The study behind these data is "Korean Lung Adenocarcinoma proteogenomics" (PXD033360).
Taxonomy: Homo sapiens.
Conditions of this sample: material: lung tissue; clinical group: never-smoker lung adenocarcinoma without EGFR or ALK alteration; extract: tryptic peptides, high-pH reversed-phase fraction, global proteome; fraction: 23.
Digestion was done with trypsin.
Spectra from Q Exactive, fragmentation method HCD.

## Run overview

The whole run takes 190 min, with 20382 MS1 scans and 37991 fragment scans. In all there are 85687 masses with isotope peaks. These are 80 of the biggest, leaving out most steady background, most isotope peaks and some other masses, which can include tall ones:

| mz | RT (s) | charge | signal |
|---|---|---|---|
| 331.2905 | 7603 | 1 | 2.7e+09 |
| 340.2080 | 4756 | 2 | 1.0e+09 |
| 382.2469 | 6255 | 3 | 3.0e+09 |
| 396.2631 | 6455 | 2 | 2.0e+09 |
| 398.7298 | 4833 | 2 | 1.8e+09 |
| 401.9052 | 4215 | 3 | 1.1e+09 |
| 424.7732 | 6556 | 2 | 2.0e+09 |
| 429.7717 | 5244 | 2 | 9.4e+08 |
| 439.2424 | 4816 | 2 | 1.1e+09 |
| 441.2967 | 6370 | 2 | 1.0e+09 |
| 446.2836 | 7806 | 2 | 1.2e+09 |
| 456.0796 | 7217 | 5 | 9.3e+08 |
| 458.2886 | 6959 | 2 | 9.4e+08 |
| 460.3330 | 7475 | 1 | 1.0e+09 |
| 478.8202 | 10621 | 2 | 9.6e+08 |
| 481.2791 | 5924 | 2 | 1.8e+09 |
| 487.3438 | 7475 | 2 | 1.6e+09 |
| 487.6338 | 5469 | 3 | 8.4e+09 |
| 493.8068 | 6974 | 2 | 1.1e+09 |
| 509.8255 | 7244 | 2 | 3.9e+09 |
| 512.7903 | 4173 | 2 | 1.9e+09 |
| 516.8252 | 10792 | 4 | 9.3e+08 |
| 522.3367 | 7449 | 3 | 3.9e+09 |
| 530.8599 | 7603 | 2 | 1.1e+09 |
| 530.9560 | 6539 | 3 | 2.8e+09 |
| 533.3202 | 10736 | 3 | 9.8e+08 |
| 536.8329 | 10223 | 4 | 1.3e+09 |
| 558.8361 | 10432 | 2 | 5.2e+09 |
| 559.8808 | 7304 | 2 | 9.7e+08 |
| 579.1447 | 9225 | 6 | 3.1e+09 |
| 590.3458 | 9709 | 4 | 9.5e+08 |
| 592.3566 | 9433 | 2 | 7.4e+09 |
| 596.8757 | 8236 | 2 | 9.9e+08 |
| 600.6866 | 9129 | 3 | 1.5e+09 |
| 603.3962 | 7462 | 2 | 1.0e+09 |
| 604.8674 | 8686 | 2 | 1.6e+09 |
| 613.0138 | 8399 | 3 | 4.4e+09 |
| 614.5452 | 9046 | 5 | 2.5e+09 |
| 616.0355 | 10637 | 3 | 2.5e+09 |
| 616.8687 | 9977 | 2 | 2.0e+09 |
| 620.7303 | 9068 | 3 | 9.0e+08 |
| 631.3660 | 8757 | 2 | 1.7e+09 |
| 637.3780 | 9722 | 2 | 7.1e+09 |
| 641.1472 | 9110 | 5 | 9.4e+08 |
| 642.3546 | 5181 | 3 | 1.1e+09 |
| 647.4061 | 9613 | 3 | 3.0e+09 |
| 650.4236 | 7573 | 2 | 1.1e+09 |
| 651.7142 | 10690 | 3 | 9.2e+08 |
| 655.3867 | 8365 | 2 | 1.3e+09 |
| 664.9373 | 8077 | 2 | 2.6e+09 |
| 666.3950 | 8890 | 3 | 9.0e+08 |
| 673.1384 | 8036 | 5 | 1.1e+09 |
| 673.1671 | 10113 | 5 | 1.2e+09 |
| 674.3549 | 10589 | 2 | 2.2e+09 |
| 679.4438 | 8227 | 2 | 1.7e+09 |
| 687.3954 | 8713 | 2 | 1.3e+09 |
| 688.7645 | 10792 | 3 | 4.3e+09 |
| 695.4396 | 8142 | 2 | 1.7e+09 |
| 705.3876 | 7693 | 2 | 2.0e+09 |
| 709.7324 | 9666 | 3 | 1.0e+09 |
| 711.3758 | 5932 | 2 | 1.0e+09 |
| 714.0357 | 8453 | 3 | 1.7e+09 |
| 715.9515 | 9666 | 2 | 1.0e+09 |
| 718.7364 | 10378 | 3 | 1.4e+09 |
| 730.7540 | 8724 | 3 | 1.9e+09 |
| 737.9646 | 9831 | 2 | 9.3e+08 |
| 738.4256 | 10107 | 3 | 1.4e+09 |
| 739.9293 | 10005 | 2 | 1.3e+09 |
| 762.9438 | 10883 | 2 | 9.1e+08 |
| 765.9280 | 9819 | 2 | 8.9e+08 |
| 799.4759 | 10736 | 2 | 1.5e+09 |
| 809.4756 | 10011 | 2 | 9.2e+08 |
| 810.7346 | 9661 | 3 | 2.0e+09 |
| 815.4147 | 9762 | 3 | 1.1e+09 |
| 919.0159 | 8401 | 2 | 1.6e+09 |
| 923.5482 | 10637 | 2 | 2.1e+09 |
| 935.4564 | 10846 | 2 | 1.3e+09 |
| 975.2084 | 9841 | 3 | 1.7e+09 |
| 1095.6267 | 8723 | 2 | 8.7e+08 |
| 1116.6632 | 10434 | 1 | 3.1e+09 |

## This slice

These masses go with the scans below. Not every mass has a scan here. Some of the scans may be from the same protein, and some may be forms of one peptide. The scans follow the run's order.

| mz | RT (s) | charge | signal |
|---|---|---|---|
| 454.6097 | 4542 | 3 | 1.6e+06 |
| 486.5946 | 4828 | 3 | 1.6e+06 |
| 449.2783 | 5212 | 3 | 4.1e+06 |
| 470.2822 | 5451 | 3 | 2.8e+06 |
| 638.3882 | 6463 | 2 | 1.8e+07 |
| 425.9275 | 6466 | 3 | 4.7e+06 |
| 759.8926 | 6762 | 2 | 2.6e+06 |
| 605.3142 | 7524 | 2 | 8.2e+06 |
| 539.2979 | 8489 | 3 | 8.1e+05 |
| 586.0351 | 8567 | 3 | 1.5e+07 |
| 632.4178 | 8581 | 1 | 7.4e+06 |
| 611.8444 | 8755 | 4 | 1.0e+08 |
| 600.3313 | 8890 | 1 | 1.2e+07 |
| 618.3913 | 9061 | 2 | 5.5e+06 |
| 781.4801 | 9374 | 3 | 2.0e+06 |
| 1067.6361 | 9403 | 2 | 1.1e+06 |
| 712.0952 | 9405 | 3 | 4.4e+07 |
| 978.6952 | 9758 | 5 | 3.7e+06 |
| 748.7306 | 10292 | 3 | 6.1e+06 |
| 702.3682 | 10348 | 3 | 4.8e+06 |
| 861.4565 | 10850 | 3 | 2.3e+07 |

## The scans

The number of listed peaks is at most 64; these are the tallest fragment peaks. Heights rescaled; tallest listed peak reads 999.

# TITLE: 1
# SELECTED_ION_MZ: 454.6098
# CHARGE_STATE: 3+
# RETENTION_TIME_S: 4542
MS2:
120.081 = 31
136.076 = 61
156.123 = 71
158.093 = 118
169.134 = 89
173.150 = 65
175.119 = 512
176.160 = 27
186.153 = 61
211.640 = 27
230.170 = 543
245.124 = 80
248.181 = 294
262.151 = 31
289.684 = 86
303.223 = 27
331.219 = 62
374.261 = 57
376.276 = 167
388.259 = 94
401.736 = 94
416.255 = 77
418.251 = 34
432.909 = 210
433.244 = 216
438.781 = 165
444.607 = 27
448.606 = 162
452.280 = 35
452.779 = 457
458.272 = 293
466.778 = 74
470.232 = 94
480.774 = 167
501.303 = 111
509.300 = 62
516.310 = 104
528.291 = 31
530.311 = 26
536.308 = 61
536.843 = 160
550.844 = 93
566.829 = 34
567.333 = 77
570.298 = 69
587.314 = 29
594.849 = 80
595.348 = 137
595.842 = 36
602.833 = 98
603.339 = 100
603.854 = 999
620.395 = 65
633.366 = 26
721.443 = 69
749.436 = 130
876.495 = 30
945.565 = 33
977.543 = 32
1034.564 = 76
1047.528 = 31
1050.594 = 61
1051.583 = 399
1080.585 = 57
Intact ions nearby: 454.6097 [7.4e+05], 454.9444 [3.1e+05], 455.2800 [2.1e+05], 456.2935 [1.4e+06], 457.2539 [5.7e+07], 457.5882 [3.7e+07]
Top candidate: [TMT6plex]-TSK[TMT6plex]EPVSR
How sure: 0.99
Fragment ions:
mz,ion
175.12,y1
262.15,y2
458.27,y4
587.31,y5
516.31,y7++
331.22,b1
418.25,b2
388.26,b3++
452.78,b4++
501.30,b5++
550.84,b6++
158.09,y1-NH3
245.12,y2-NH3
303.22,a1
448.61,precursor-H2O+++
230.17,intact tag

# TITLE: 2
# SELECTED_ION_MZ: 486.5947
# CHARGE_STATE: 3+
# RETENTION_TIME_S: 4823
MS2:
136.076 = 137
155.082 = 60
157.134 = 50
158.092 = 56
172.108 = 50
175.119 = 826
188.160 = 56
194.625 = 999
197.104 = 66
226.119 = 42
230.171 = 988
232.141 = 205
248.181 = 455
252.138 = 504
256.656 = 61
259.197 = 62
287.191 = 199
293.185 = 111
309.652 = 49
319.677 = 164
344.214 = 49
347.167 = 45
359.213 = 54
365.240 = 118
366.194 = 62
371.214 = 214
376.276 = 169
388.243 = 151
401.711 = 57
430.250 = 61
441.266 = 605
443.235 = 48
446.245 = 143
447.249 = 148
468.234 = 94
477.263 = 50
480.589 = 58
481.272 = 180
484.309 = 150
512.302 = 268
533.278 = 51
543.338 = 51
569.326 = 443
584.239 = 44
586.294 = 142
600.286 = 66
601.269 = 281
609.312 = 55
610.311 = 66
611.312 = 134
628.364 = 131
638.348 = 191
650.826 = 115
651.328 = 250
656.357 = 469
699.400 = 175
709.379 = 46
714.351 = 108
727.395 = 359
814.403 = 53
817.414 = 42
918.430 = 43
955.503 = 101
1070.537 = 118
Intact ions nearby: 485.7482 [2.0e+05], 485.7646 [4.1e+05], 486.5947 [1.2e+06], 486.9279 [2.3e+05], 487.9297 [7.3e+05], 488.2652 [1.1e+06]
Top candidate: [TMT6plex]-GPGAGSALDDGRR
How sure: 0.99
Fragment ions:
mz,ion
175.12,y1
388.24,y3
194.63,y3++
252.14,y4++
309.65,y5++
366.19,y6++
401.71,y7++
586.29,y12++
287.19,b1
441.27,b3
512.30,b4
569.33,b5
656.36,b6
727.40,b7
955.50,b9
1070.54,b10
158.09,y1-NH3
371.21,y3-NH3
600.29,y5-H2O
601.27,y5-NH3
714.35,y6-NH3
638.35,b6-H2O
709.38,b7-H2O
259.20,a1
484.31,a4
628.36,a6
699.40,a7
480.59,precursor-H2O+++
155.08,int PG
226.12,int PGA
230.17,intact tag

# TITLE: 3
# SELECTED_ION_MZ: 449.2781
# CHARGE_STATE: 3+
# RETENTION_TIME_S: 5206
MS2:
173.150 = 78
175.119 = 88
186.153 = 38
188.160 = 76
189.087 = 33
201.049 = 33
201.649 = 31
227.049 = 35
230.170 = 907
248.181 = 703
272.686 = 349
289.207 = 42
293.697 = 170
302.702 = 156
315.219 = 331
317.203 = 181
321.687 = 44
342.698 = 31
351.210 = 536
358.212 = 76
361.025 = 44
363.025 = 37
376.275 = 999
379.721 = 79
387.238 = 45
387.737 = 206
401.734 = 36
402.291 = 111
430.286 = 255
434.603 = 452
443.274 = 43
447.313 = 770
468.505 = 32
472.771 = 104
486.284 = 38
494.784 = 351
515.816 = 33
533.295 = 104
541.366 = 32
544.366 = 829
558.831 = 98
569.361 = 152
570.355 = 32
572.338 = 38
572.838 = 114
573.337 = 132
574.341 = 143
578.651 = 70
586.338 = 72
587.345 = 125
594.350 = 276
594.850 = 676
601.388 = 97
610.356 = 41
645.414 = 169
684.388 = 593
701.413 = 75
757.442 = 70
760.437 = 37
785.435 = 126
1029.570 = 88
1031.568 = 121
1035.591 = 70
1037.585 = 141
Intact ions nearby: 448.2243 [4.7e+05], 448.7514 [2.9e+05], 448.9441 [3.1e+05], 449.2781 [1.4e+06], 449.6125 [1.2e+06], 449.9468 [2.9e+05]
Top candidate: [TMT6plex]-SIRDTPAK[TMT6plex]
How sure: 0.99
Fragment ions:
mz,ion
376.28,y1
447.31,y2
544.37,y3
272.69,y3++
645.41,y4
760.44,y5
317.20,b1
430.29,b2
293.70,b3++
701.41,b4
351.21,b4++
401.73,b5++
569.36,b3-NH3
684.39,b4-NH3
342.70,b4-NH3++
785.44,b5-NH3
289.21,a1
402.29,a2
443.27,precursor-H2O+++
230.17,intact tag

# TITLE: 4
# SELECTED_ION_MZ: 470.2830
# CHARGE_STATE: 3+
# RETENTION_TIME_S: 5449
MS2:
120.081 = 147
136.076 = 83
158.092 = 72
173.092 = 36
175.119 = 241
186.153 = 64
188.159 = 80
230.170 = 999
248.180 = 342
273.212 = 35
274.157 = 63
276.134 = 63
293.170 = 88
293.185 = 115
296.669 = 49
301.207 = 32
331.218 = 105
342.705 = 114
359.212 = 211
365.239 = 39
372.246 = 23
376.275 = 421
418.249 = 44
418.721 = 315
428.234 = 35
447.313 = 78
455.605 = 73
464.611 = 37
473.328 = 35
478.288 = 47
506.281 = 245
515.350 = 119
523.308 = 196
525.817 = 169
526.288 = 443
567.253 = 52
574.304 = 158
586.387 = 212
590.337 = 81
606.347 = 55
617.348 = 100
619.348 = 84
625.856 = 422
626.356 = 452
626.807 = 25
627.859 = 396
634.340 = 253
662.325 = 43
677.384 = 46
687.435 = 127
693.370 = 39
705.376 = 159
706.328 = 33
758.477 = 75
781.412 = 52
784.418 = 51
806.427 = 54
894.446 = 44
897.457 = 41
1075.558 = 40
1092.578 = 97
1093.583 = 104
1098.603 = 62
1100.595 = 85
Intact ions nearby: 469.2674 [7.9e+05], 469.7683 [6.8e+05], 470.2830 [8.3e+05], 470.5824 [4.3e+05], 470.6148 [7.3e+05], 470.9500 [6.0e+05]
Top candidate: [TMT6plex]-EFQATARK[TMT6plex]
How sure: 0.99
Fragment ions:
mz,ion
376.28,y1
525.82,y7++
359.21,b1
506.28,b2
634.34,b3
705.38,b4
806.43,b5
515.35,y2-NH3
586.39,y3-NH3
687.44,y4-NH3
758.48,y5-NH3
331.22,a1
478.29,a2
606.35,a3
677.38,a4
464.61,precursor-NH3+++
120.08,Imm-F
230.17,intact tag

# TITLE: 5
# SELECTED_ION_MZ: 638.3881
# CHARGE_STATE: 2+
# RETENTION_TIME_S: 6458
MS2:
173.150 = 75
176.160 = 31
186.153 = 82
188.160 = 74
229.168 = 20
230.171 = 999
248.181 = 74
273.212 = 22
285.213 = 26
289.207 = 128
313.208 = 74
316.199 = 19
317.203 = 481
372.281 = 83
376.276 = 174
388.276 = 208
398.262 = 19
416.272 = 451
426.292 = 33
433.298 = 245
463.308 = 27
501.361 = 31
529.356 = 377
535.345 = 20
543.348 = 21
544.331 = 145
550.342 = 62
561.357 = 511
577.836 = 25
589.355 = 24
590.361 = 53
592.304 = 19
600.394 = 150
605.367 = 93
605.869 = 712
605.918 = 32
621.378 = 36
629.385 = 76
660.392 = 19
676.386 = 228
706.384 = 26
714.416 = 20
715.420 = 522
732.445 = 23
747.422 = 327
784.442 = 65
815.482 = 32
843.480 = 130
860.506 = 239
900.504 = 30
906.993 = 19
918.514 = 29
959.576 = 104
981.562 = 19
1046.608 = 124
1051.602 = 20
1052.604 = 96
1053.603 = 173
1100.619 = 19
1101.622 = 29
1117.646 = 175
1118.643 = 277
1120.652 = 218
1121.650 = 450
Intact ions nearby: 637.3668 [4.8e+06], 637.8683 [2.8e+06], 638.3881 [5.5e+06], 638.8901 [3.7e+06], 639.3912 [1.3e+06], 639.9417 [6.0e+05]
Top candidate: [TMT6plex]-SVLADQGK[TMT6plex]
How sure: 0.99
Fragment ions:
mz,ion
376.28,y1
433.30,y2
561.36,y3
676.39,y4
747.42,y5
860.51,y6
959.58,y7
317.20,b1
416.27,b2
529.36,b3
600.39,b4
715.42,b5
843.48,b6
900.50,b7
543.35,y3-H2O
544.33,y3-NH3
398.26,b2-H2O
289.21,a1
388.28,a2
501.36,a3
815.48,a6
629.39,precursor-H2O++
230.17,intact tag

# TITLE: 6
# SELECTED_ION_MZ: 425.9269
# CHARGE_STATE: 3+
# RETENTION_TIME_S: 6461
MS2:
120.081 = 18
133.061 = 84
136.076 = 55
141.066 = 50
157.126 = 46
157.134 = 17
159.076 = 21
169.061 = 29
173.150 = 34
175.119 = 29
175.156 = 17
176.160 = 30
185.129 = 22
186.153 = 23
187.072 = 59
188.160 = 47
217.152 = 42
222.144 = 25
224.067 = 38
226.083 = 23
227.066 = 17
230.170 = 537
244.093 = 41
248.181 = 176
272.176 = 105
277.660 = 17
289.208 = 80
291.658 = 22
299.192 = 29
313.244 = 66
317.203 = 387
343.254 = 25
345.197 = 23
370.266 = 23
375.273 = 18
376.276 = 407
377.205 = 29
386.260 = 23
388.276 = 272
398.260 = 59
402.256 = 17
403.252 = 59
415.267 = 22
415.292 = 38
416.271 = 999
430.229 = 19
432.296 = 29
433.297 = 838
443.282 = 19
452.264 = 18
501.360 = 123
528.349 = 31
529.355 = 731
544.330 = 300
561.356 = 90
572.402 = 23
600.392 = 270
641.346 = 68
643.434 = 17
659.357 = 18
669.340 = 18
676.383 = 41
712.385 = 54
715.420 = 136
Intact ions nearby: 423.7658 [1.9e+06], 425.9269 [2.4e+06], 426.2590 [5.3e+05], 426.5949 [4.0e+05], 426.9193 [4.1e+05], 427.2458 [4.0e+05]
Same neutral mass as scan 5, at another charge and at about the same time. Shared peaks include scan 5's b2, b3, b4, b5, y1, y2, y3 and y4.
Top candidate: [TMT6plex]-SVLADQGK[TMT6plex]
How sure: 0.99
Fragment ions:
mz,ion
376.28,y1
433.30,y2
217.15,y2++
561.36,y3
676.38,y4
317.20,b1
416.27,b2
529.36,b3
600.39,b4
715.42,b5
544.33,y3-NH3
659.36,y4-NH3
398.26,b2-H2O
289.21,a1
388.28,a2
501.36,a3
157.13,int LA-CO
159.08,int AD-CO
185.13,int LA
187.07,int AD
244.09,int DQ
230.17,intact tag

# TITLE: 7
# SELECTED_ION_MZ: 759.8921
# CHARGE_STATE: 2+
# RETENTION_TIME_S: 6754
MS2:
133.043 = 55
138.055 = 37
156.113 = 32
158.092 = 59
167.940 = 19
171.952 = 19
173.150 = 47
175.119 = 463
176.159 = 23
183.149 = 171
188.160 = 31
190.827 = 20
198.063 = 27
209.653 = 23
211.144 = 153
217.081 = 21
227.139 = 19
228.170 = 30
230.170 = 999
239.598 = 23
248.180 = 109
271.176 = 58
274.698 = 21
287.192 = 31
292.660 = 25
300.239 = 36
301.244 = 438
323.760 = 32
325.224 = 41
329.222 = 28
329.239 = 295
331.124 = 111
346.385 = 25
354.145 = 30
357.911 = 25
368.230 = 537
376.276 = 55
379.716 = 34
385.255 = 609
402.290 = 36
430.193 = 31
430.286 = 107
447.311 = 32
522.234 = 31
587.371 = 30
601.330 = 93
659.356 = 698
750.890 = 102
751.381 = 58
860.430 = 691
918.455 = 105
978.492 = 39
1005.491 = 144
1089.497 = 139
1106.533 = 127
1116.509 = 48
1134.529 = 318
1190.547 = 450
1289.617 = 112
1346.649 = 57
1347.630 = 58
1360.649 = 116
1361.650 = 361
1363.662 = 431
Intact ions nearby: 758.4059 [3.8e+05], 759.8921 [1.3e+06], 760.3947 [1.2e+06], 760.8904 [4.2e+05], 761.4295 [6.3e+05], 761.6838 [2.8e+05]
Top candidate: [TMT6plex]-VTNDVC[Carbamidomethyl]SEPLR
How sure: 0.99
Fragment ions:
mz,ion
175.12,y1
385.26,y3
601.33,y5
860.43,y7
1089.50,y9
1190.55,y10
329.24,b1
430.29,b2
659.36,b4
918.46,b6
1005.49,b7
1134.53,b8
158.09,y1-NH3
271.18,y2-NH3
368.23,y3-NH3
1116.51,b8-H2O
301.24,a1
402.29,a2
1106.53,a8
750.89,precursor-H2O++
751.38,precursor-NH3++
183.15,int PL-CO
211.14,int PL
217.08,int SE
331.12,int TND
430.19,int TNDV
133.04,Imm-C(cam)
230.17,intact tag

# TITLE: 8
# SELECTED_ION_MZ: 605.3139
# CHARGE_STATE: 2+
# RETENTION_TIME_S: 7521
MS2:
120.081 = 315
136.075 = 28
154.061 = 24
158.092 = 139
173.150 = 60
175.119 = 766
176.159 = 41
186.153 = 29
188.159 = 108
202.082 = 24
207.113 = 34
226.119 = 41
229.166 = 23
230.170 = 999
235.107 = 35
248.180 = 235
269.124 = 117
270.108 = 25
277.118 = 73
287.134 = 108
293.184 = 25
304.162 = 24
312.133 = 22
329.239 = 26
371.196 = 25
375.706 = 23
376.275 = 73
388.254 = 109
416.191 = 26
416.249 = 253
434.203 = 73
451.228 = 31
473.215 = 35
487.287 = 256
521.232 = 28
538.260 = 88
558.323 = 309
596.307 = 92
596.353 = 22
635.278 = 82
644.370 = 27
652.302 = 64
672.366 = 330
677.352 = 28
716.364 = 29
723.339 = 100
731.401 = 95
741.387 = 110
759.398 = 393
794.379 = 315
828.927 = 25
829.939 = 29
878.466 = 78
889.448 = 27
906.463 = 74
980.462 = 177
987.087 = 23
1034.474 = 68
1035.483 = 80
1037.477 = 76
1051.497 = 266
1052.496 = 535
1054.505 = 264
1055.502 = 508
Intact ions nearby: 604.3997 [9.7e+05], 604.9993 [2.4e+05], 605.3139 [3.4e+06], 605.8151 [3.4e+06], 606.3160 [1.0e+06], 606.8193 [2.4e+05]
Top candidate: [TMT6plex]-WAANSFER
How sure: 0.99
Fragment ions:
mz,ion
175.12,y1
304.16,y2
451.23,y3
538.26,y4
652.30,y5
723.34,y6
794.38,y7
416.25,b1
487.29,b2
558.32,b3
672.37,b4
759.40,b5
906.46,b6
158.09,y1-NH3
287.13,y2-NH3
434.20,y3-NH3
521.23,y4-NH3
635.28,y5-NH3
741.39,b5-H2O
889.45,b6-NH3
388.25,a1
644.37,a4
731.40,a5
878.47,a6
596.31,precursor-H2O++
202.08,int NS
207.11,int SF-CO
235.11,int SF
277.12,int FE
120.08,Imm-F
230.17,intact tag

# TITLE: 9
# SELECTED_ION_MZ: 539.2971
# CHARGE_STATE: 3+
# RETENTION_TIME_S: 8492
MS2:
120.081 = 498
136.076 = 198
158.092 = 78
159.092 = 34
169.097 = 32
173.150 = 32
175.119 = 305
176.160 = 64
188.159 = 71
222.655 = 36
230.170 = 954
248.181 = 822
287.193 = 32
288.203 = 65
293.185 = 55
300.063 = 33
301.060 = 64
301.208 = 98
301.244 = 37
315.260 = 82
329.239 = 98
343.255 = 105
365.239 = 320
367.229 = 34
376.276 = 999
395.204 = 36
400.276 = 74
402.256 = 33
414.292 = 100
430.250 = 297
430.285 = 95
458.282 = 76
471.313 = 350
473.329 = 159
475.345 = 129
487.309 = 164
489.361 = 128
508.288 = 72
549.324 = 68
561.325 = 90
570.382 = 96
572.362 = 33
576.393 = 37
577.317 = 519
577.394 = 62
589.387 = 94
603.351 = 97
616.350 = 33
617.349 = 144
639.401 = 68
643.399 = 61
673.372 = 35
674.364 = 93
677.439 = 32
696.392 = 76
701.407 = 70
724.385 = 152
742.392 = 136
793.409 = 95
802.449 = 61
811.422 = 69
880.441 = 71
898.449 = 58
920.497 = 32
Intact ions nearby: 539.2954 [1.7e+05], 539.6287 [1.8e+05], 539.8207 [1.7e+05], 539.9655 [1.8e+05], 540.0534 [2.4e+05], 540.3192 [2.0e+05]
Top candidate: [TMT6plex]-AEFFSSENVK[TMT6plex]
How sure: 0.99
Fragment ions:
mz,ion
376.28,y1
475.35,y2
589.39,y3
301.21,b1
430.25,b2
577.32,b3
724.39,b4
811.42,b5
898.45,b6
572.36,y3-NH3
701.41,y4-NH3
793.41,b5-H2O
880.44,b6-H2O
402.26,a2
549.32,a3
696.39,a4
120.08,Imm-F
230.17,intact tag

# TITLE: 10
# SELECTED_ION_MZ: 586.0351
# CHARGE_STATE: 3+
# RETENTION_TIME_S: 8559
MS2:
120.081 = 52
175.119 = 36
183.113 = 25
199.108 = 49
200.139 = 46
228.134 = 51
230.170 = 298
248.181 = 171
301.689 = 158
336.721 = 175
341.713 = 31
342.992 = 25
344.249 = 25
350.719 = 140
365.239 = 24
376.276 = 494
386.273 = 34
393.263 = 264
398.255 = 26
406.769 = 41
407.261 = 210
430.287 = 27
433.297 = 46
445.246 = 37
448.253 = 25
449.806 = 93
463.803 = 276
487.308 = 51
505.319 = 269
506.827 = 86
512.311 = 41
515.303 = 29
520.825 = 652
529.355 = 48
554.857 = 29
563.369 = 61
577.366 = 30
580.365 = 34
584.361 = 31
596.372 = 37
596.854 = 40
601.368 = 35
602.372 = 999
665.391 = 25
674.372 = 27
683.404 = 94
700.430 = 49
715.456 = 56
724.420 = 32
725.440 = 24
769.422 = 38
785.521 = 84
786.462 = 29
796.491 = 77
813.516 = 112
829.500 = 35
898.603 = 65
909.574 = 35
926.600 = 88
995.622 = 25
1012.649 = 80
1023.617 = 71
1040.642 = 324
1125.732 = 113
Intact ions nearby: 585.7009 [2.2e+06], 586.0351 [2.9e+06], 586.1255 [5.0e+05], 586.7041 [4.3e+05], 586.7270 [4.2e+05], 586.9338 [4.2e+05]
Top candidate: [TMT6plex]-RLNSLLNIPEK[TMT6plex] picked at isotope +1
How sure: 0.99
Fragment ions:
mz,ion
376.28,y1
505.32,y2
602.37,y3
301.69,y3++
715.46,y4
829.50,y5
386.27,b1
700.43,b4
350.72,b4++
813.52,b5
407.26,b5++
926.60,b6
463.80,b6++
1040.64,b7
520.83,b7++
577.37,b8++
487.31,y2-H2O
584.36,y3-H2O
596.37,b3-NH3
683.40,b4-NH3
341.71,b4-H2O++
796.49,b5-NH3
398.26,b5-H2O++
909.57,b6-NH3
1023.62,b7-NH3
512.31,b7-NH3++
785.52,a5
898.60,a6
1012.65,a7
200.14,int LN-CO
228.13,int LN
230.17,intact tag

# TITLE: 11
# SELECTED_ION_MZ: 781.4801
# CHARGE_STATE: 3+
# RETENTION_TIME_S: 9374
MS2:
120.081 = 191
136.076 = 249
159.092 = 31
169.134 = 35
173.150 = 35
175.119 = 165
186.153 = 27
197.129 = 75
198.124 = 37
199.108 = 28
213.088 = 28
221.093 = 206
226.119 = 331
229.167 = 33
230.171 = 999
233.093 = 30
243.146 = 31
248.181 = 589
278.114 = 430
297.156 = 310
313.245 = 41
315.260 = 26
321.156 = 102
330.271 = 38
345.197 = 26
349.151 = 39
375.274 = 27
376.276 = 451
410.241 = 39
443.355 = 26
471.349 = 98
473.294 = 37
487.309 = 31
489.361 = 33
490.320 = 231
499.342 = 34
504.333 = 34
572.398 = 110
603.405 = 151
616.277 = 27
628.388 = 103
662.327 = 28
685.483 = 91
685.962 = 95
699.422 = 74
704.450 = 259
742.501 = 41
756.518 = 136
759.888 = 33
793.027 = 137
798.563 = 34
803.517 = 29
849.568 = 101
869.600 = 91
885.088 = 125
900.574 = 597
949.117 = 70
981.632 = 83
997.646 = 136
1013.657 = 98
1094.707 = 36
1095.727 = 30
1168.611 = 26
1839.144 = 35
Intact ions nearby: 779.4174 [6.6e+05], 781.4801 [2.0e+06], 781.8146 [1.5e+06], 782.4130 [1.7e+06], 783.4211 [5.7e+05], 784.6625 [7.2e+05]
Top candidate: YGGAPQALTLK[TMT6plex]LPVTINK[TMT6plex]
How sure: 0.99
Fragment ions:
mz,ion
376.28,y1
490.32,y2
603.41,y3
704.45,y4
803.52,y5
900.57,y6
1013.66,y7
685.96,y8++
742.50,y9++
793.03,y10++
849.57,y11++
885.09,y12++
949.12,y13++
997.65,y14++
221.09,b2
278.11,b3
349.15,b4
473.29,y2-NH3
321.16,a4
169.13,int PV-CO
197.13,int PV
198.12,int PQ-CO
226.12,int PQ
297.16,int APQ
410.24,int PQAL
443.36,int LK[TMT6plex]-CO
471.35,int LK[TMT6plex]
572.40,int TLK[TMT6plex]
685.48,int LTLK[TMT6plex]
136.08,Imm-Y
230.17,intact tag

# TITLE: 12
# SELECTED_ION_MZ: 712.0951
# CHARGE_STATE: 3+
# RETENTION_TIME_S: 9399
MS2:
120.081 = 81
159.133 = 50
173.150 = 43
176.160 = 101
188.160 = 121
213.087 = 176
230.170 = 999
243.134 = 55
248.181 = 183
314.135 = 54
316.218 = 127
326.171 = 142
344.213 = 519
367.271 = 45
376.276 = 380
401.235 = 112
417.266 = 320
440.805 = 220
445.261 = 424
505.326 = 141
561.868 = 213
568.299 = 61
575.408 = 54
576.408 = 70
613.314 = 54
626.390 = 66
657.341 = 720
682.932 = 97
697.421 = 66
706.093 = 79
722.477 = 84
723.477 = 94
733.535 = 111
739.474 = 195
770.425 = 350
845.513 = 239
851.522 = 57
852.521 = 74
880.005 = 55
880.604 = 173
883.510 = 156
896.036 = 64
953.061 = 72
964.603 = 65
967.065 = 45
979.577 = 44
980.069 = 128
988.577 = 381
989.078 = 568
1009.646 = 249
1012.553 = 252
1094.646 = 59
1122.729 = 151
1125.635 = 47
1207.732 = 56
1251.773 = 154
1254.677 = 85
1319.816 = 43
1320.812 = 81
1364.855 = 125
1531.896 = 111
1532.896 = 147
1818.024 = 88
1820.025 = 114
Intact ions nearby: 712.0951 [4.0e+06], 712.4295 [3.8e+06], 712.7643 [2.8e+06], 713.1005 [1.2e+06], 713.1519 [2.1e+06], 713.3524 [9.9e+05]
Top candidate: [TMT6plex]-NTPDILEIEFK[TMT6plex]K[TMT6plex]
How sure: 0.99
Fragment ions:
mz,ion
376.28,y1
733.54,y2
367.27,y2++
880.60,y3
440.81,y3++
1009.65,y4
505.33,y4++
1122.73,y5
561.87,y5++
1251.77,y6
626.39,y6++
1364.86,y7
682.93,y7++
739.47,y8++
845.51,y10++
896.04,y11++
344.21,b1
445.26,b2
657.34,b4
770.43,b5
883.51,b6
1012.55,b7
1125.64,b8
1254.68,b9
880.01,b11++
316.22,a1
417.27,a2
706.09,precursor-H2O+++
213.09,int PD
243.13,int LE
314.14,int TPD
326.17,int PDI
568.30,int PDILE
120.08,Imm-F
230.17,intact tag

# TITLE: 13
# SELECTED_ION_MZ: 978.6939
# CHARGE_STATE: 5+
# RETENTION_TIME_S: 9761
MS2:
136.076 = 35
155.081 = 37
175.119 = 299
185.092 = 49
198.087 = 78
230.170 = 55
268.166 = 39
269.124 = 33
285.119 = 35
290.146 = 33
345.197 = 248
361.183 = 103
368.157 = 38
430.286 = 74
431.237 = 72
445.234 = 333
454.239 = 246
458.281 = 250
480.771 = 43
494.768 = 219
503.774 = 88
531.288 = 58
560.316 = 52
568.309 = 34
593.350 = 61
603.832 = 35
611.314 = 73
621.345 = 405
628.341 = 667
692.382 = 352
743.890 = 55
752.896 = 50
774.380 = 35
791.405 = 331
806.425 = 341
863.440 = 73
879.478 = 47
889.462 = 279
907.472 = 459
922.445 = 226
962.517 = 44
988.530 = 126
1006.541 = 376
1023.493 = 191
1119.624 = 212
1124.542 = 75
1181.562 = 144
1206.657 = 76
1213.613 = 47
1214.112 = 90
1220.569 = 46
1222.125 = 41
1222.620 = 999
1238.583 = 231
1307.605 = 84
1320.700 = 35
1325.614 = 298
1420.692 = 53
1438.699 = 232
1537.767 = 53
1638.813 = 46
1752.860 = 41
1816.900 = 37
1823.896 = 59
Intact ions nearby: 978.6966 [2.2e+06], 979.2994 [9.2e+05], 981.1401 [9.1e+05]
Top candidate: no peptide assigned

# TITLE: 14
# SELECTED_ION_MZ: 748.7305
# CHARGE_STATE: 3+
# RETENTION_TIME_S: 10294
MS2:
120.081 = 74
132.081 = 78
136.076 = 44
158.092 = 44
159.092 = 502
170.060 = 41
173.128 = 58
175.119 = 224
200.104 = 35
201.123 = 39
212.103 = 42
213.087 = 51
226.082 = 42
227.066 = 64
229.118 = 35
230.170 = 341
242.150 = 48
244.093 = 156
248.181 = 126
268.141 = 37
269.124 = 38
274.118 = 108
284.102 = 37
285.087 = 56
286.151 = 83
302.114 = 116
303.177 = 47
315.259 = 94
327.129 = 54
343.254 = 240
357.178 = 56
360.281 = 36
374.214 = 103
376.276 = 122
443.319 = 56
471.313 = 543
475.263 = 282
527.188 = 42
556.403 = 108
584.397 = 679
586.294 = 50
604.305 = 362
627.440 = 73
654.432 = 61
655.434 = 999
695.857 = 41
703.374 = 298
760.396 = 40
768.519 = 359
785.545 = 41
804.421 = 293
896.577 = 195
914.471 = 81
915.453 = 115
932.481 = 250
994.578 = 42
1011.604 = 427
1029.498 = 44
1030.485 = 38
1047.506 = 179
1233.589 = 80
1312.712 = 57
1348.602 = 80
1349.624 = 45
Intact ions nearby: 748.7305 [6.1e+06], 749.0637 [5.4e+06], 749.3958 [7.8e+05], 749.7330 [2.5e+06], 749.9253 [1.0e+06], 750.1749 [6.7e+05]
Top candidate: [TMT6plex]-LQLALQDWDQTVETAQR
How sure: 0.99
Fragment ions:
mz,ion
175.12,y1
303.18,y2
374.21,y3
475.26,y4
604.31,y5
703.37,y6
804.42,y7
932.48,y8
1047.51,y9
1233.59,y10
1348.60,y11
343.25,b1
471.31,b2
584.40,b3
655.43,b4
768.52,b5
896.58,b6
1011.60,b7
1312.71,b9
158.09,y1-NH3
286.15,y2-NH3
586.29,y5-H2O
914.47,y8-H2O
915.45,y8-NH3
1029.50,y9-H2O
1030.49,y9-NH3
994.58,b7-NH3
315.26,a1
443.32,a2
556.40,a3
627.44,a4
173.13,int TV-CO
200.10,int AQ
201.12,int TV
229.12,int VE
242.15,int QL
244.09,int QD
274.12,int DW-CO
302.11,int DW
357.18,int LQD
159.09,Imm-W
230.17,intact tag

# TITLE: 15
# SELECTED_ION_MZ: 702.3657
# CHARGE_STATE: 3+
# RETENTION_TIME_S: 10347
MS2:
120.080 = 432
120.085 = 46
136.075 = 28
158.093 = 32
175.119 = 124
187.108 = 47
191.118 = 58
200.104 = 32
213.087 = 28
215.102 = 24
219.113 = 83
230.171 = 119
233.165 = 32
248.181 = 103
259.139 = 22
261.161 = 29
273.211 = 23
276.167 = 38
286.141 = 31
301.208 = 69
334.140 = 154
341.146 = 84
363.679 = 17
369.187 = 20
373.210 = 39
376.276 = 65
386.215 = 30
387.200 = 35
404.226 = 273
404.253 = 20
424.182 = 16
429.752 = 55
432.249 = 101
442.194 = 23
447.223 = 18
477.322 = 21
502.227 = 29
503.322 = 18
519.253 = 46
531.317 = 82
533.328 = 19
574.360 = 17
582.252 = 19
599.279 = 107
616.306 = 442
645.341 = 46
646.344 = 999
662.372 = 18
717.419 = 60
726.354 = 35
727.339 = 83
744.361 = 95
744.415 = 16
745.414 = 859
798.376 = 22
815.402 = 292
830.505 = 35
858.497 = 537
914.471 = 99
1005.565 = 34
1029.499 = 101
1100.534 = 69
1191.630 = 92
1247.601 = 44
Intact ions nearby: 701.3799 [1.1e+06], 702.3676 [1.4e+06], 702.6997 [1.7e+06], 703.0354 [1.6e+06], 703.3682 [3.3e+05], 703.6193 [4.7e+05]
Top candidate: [TMT6plex]-AMVDVIFADVAQPDQTR
How sure: 0.99
Fragment ions:
mz,ion
175.12,y1
276.17,y2
404.23,y3
519.25,y4
616.31,y5
744.36,y6
815.40,y7
914.47,y8
1029.50,y9
1100.53,y10
1247.60,y11
301.21,b1
432.25,b2
531.32,b3
646.34,b4
745.41,b5
858.50,b6
1005.57,b7
1191.63,b9
158.09,y1-NH3
259.14,y2-NH3
386.22,y3-H2O
387.20,y3-NH3
502.23,y4-NH3
599.28,y5-NH3
726.35,y6-H2O
727.34,y6-NH3
363.68,y6-H2O++
798.38,y7-NH3
273.21,a1
404.25,a2
503.32,a3
717.42,a5
830.51,a6
187.11,int VD-CO
191.12,int FA-CO
200.10,int AQ
213.09,int PD
215.10,int VD
219.11,int FA
233.17,int IF-CO
261.16,int IF
286.14,int ADV
334.14,int FAD
341.15,int QPD
442.19,int PDQT
447.22,int IFAD
120.08,Imm-F
230.17,intact tag

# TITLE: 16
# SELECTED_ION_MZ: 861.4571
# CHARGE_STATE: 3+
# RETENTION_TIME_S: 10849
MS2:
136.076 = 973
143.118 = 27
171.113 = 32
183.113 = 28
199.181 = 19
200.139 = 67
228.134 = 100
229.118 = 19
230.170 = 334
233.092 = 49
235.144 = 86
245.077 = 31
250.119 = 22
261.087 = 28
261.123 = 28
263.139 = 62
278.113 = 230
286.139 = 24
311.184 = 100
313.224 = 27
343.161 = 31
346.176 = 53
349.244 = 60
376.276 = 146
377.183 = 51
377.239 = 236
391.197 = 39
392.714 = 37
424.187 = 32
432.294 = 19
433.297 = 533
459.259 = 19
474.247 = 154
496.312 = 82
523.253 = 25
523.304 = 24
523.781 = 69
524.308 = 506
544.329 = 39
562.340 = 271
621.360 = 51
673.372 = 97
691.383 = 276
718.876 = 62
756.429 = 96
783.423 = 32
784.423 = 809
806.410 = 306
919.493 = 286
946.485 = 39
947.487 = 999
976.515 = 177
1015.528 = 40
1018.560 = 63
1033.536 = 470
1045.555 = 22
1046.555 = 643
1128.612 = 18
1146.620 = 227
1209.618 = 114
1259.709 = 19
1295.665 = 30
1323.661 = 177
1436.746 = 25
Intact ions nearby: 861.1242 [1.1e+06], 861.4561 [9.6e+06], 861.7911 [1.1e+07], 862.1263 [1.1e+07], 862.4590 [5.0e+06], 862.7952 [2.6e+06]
Top candidate: [TMT6plex]-FFPYYVYNIIGGLDEEGK[TMT6plex]
How sure: 0.99
Fragment ions:
mz,ion
376.28,y1
433.30,y2
562.34,y3
691.38,y4
806.41,y5
919.49,y6
976.52,y7
1033.54,y8
1146.62,y9
1259.71,y10
377.24,b1
524.31,b2
621.36,b3
784.42,b4
947.49,b5
1046.56,b6
1209.62,b7
1323.66,b8
1436.75,b9
544.33,y3-H2O
673.37,y4-H2O
1015.53,y8-H2O
1128.61,y9-H2O
349.24,a1
496.31,a2
756.43,a4
1018.56,a6
1295.67,a8
143.12,int IG-CO
171.11,int IG
200.14,int NI-CO
228.13,int NI
229.12,int LD
235.14,int YV-CO
245.08,int DE
250.12,int YN-CO
261.12,int PY
263.14,int YV
278.11,int YN
286.14,int GLD
343.16,int GGLD
377.18,int VYN
391.20,int YNI
424.19,int PYY
523.25,int PYYV
136.08,Imm-Y
230.17,intact tag

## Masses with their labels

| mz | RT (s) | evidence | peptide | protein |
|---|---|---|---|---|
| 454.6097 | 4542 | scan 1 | [TMT6plex]-TSK[TMT6plex]EPVSR | AP2A1 |
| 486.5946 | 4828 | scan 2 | [TMT6plex]-GPGAGSALDDGRR | AP2A1 |
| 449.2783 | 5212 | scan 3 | [TMT6plex]-SIRDTPAK[TMT6plex] | NPM1 |
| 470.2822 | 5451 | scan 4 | [TMT6plex]-EFQATARK[TMT6plex] | ACADM |
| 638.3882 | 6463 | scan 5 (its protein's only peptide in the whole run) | [TMT6plex]-SVLADQGK[TMT6plex] | BCLAF1 (rests on one peptide) |
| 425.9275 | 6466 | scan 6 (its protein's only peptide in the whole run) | [TMT6plex]-SVLADQGK[TMT6plex] | BCLAF1 (rests on one peptide) |
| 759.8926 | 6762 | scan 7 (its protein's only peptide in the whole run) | [TMT6plex]-VTNDVC[Carbamidomethyl]SEPLR | LTBP2 (rests on one peptide) |
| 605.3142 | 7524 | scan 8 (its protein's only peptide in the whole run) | [TMT6plex]-WAANSFER | LCMT1 (rests on one peptide) |
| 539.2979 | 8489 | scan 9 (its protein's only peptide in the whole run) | [TMT6plex]-AEFFSSENVK[TMT6plex] | C1GALT1C1 (rests on one peptide) |
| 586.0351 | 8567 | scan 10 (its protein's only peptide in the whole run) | [TMT6plex]-RLNSLLNIPEK[TMT6plex] picked at isotope +1 | C1GALT1C1 (rests on one peptide) |
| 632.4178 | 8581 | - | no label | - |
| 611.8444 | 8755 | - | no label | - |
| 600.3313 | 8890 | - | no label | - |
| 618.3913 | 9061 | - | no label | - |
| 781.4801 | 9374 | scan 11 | YGGAPQALTLK[TMT6plex]LPVTINK[TMT6plex] | AP2A1 |
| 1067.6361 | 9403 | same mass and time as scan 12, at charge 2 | [TMT6plex]-NTPDILEIEFK[TMT6plex]K[TMT6plex] | ASS1 |
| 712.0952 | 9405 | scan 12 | [TMT6plex]-NTPDILEIEFK[TMT6plex]K[TMT6plex] | ASS1 |
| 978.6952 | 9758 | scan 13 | no label | - |
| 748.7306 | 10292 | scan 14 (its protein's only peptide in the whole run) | [TMT6plex]-LQLALQDWDQTVETAQR | TTC21B (rests on one peptide) |
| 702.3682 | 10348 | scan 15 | [TMT6plex]-AMVDVIFADVAQPDQTR | FBL |
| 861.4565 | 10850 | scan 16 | [TMT6plex]-FFPYYVYNIIGGLDEEGK[TMT6plex] | PSMB1 |

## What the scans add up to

- Scans 1, 2 and 11: 3 peptides of AP-2 complex subunit alpha-1 (AP2A1, O95782). These scans cover residues 621-633, 846-863 and 960-967 of its 977 residues.
- Scans 9 and 10: 2 peptides of C1GALT1-specific chaperone 1 (C1GALT1C1, Q96EU7). These scans cover residues 97-106 and 196-206 of its 318 residues.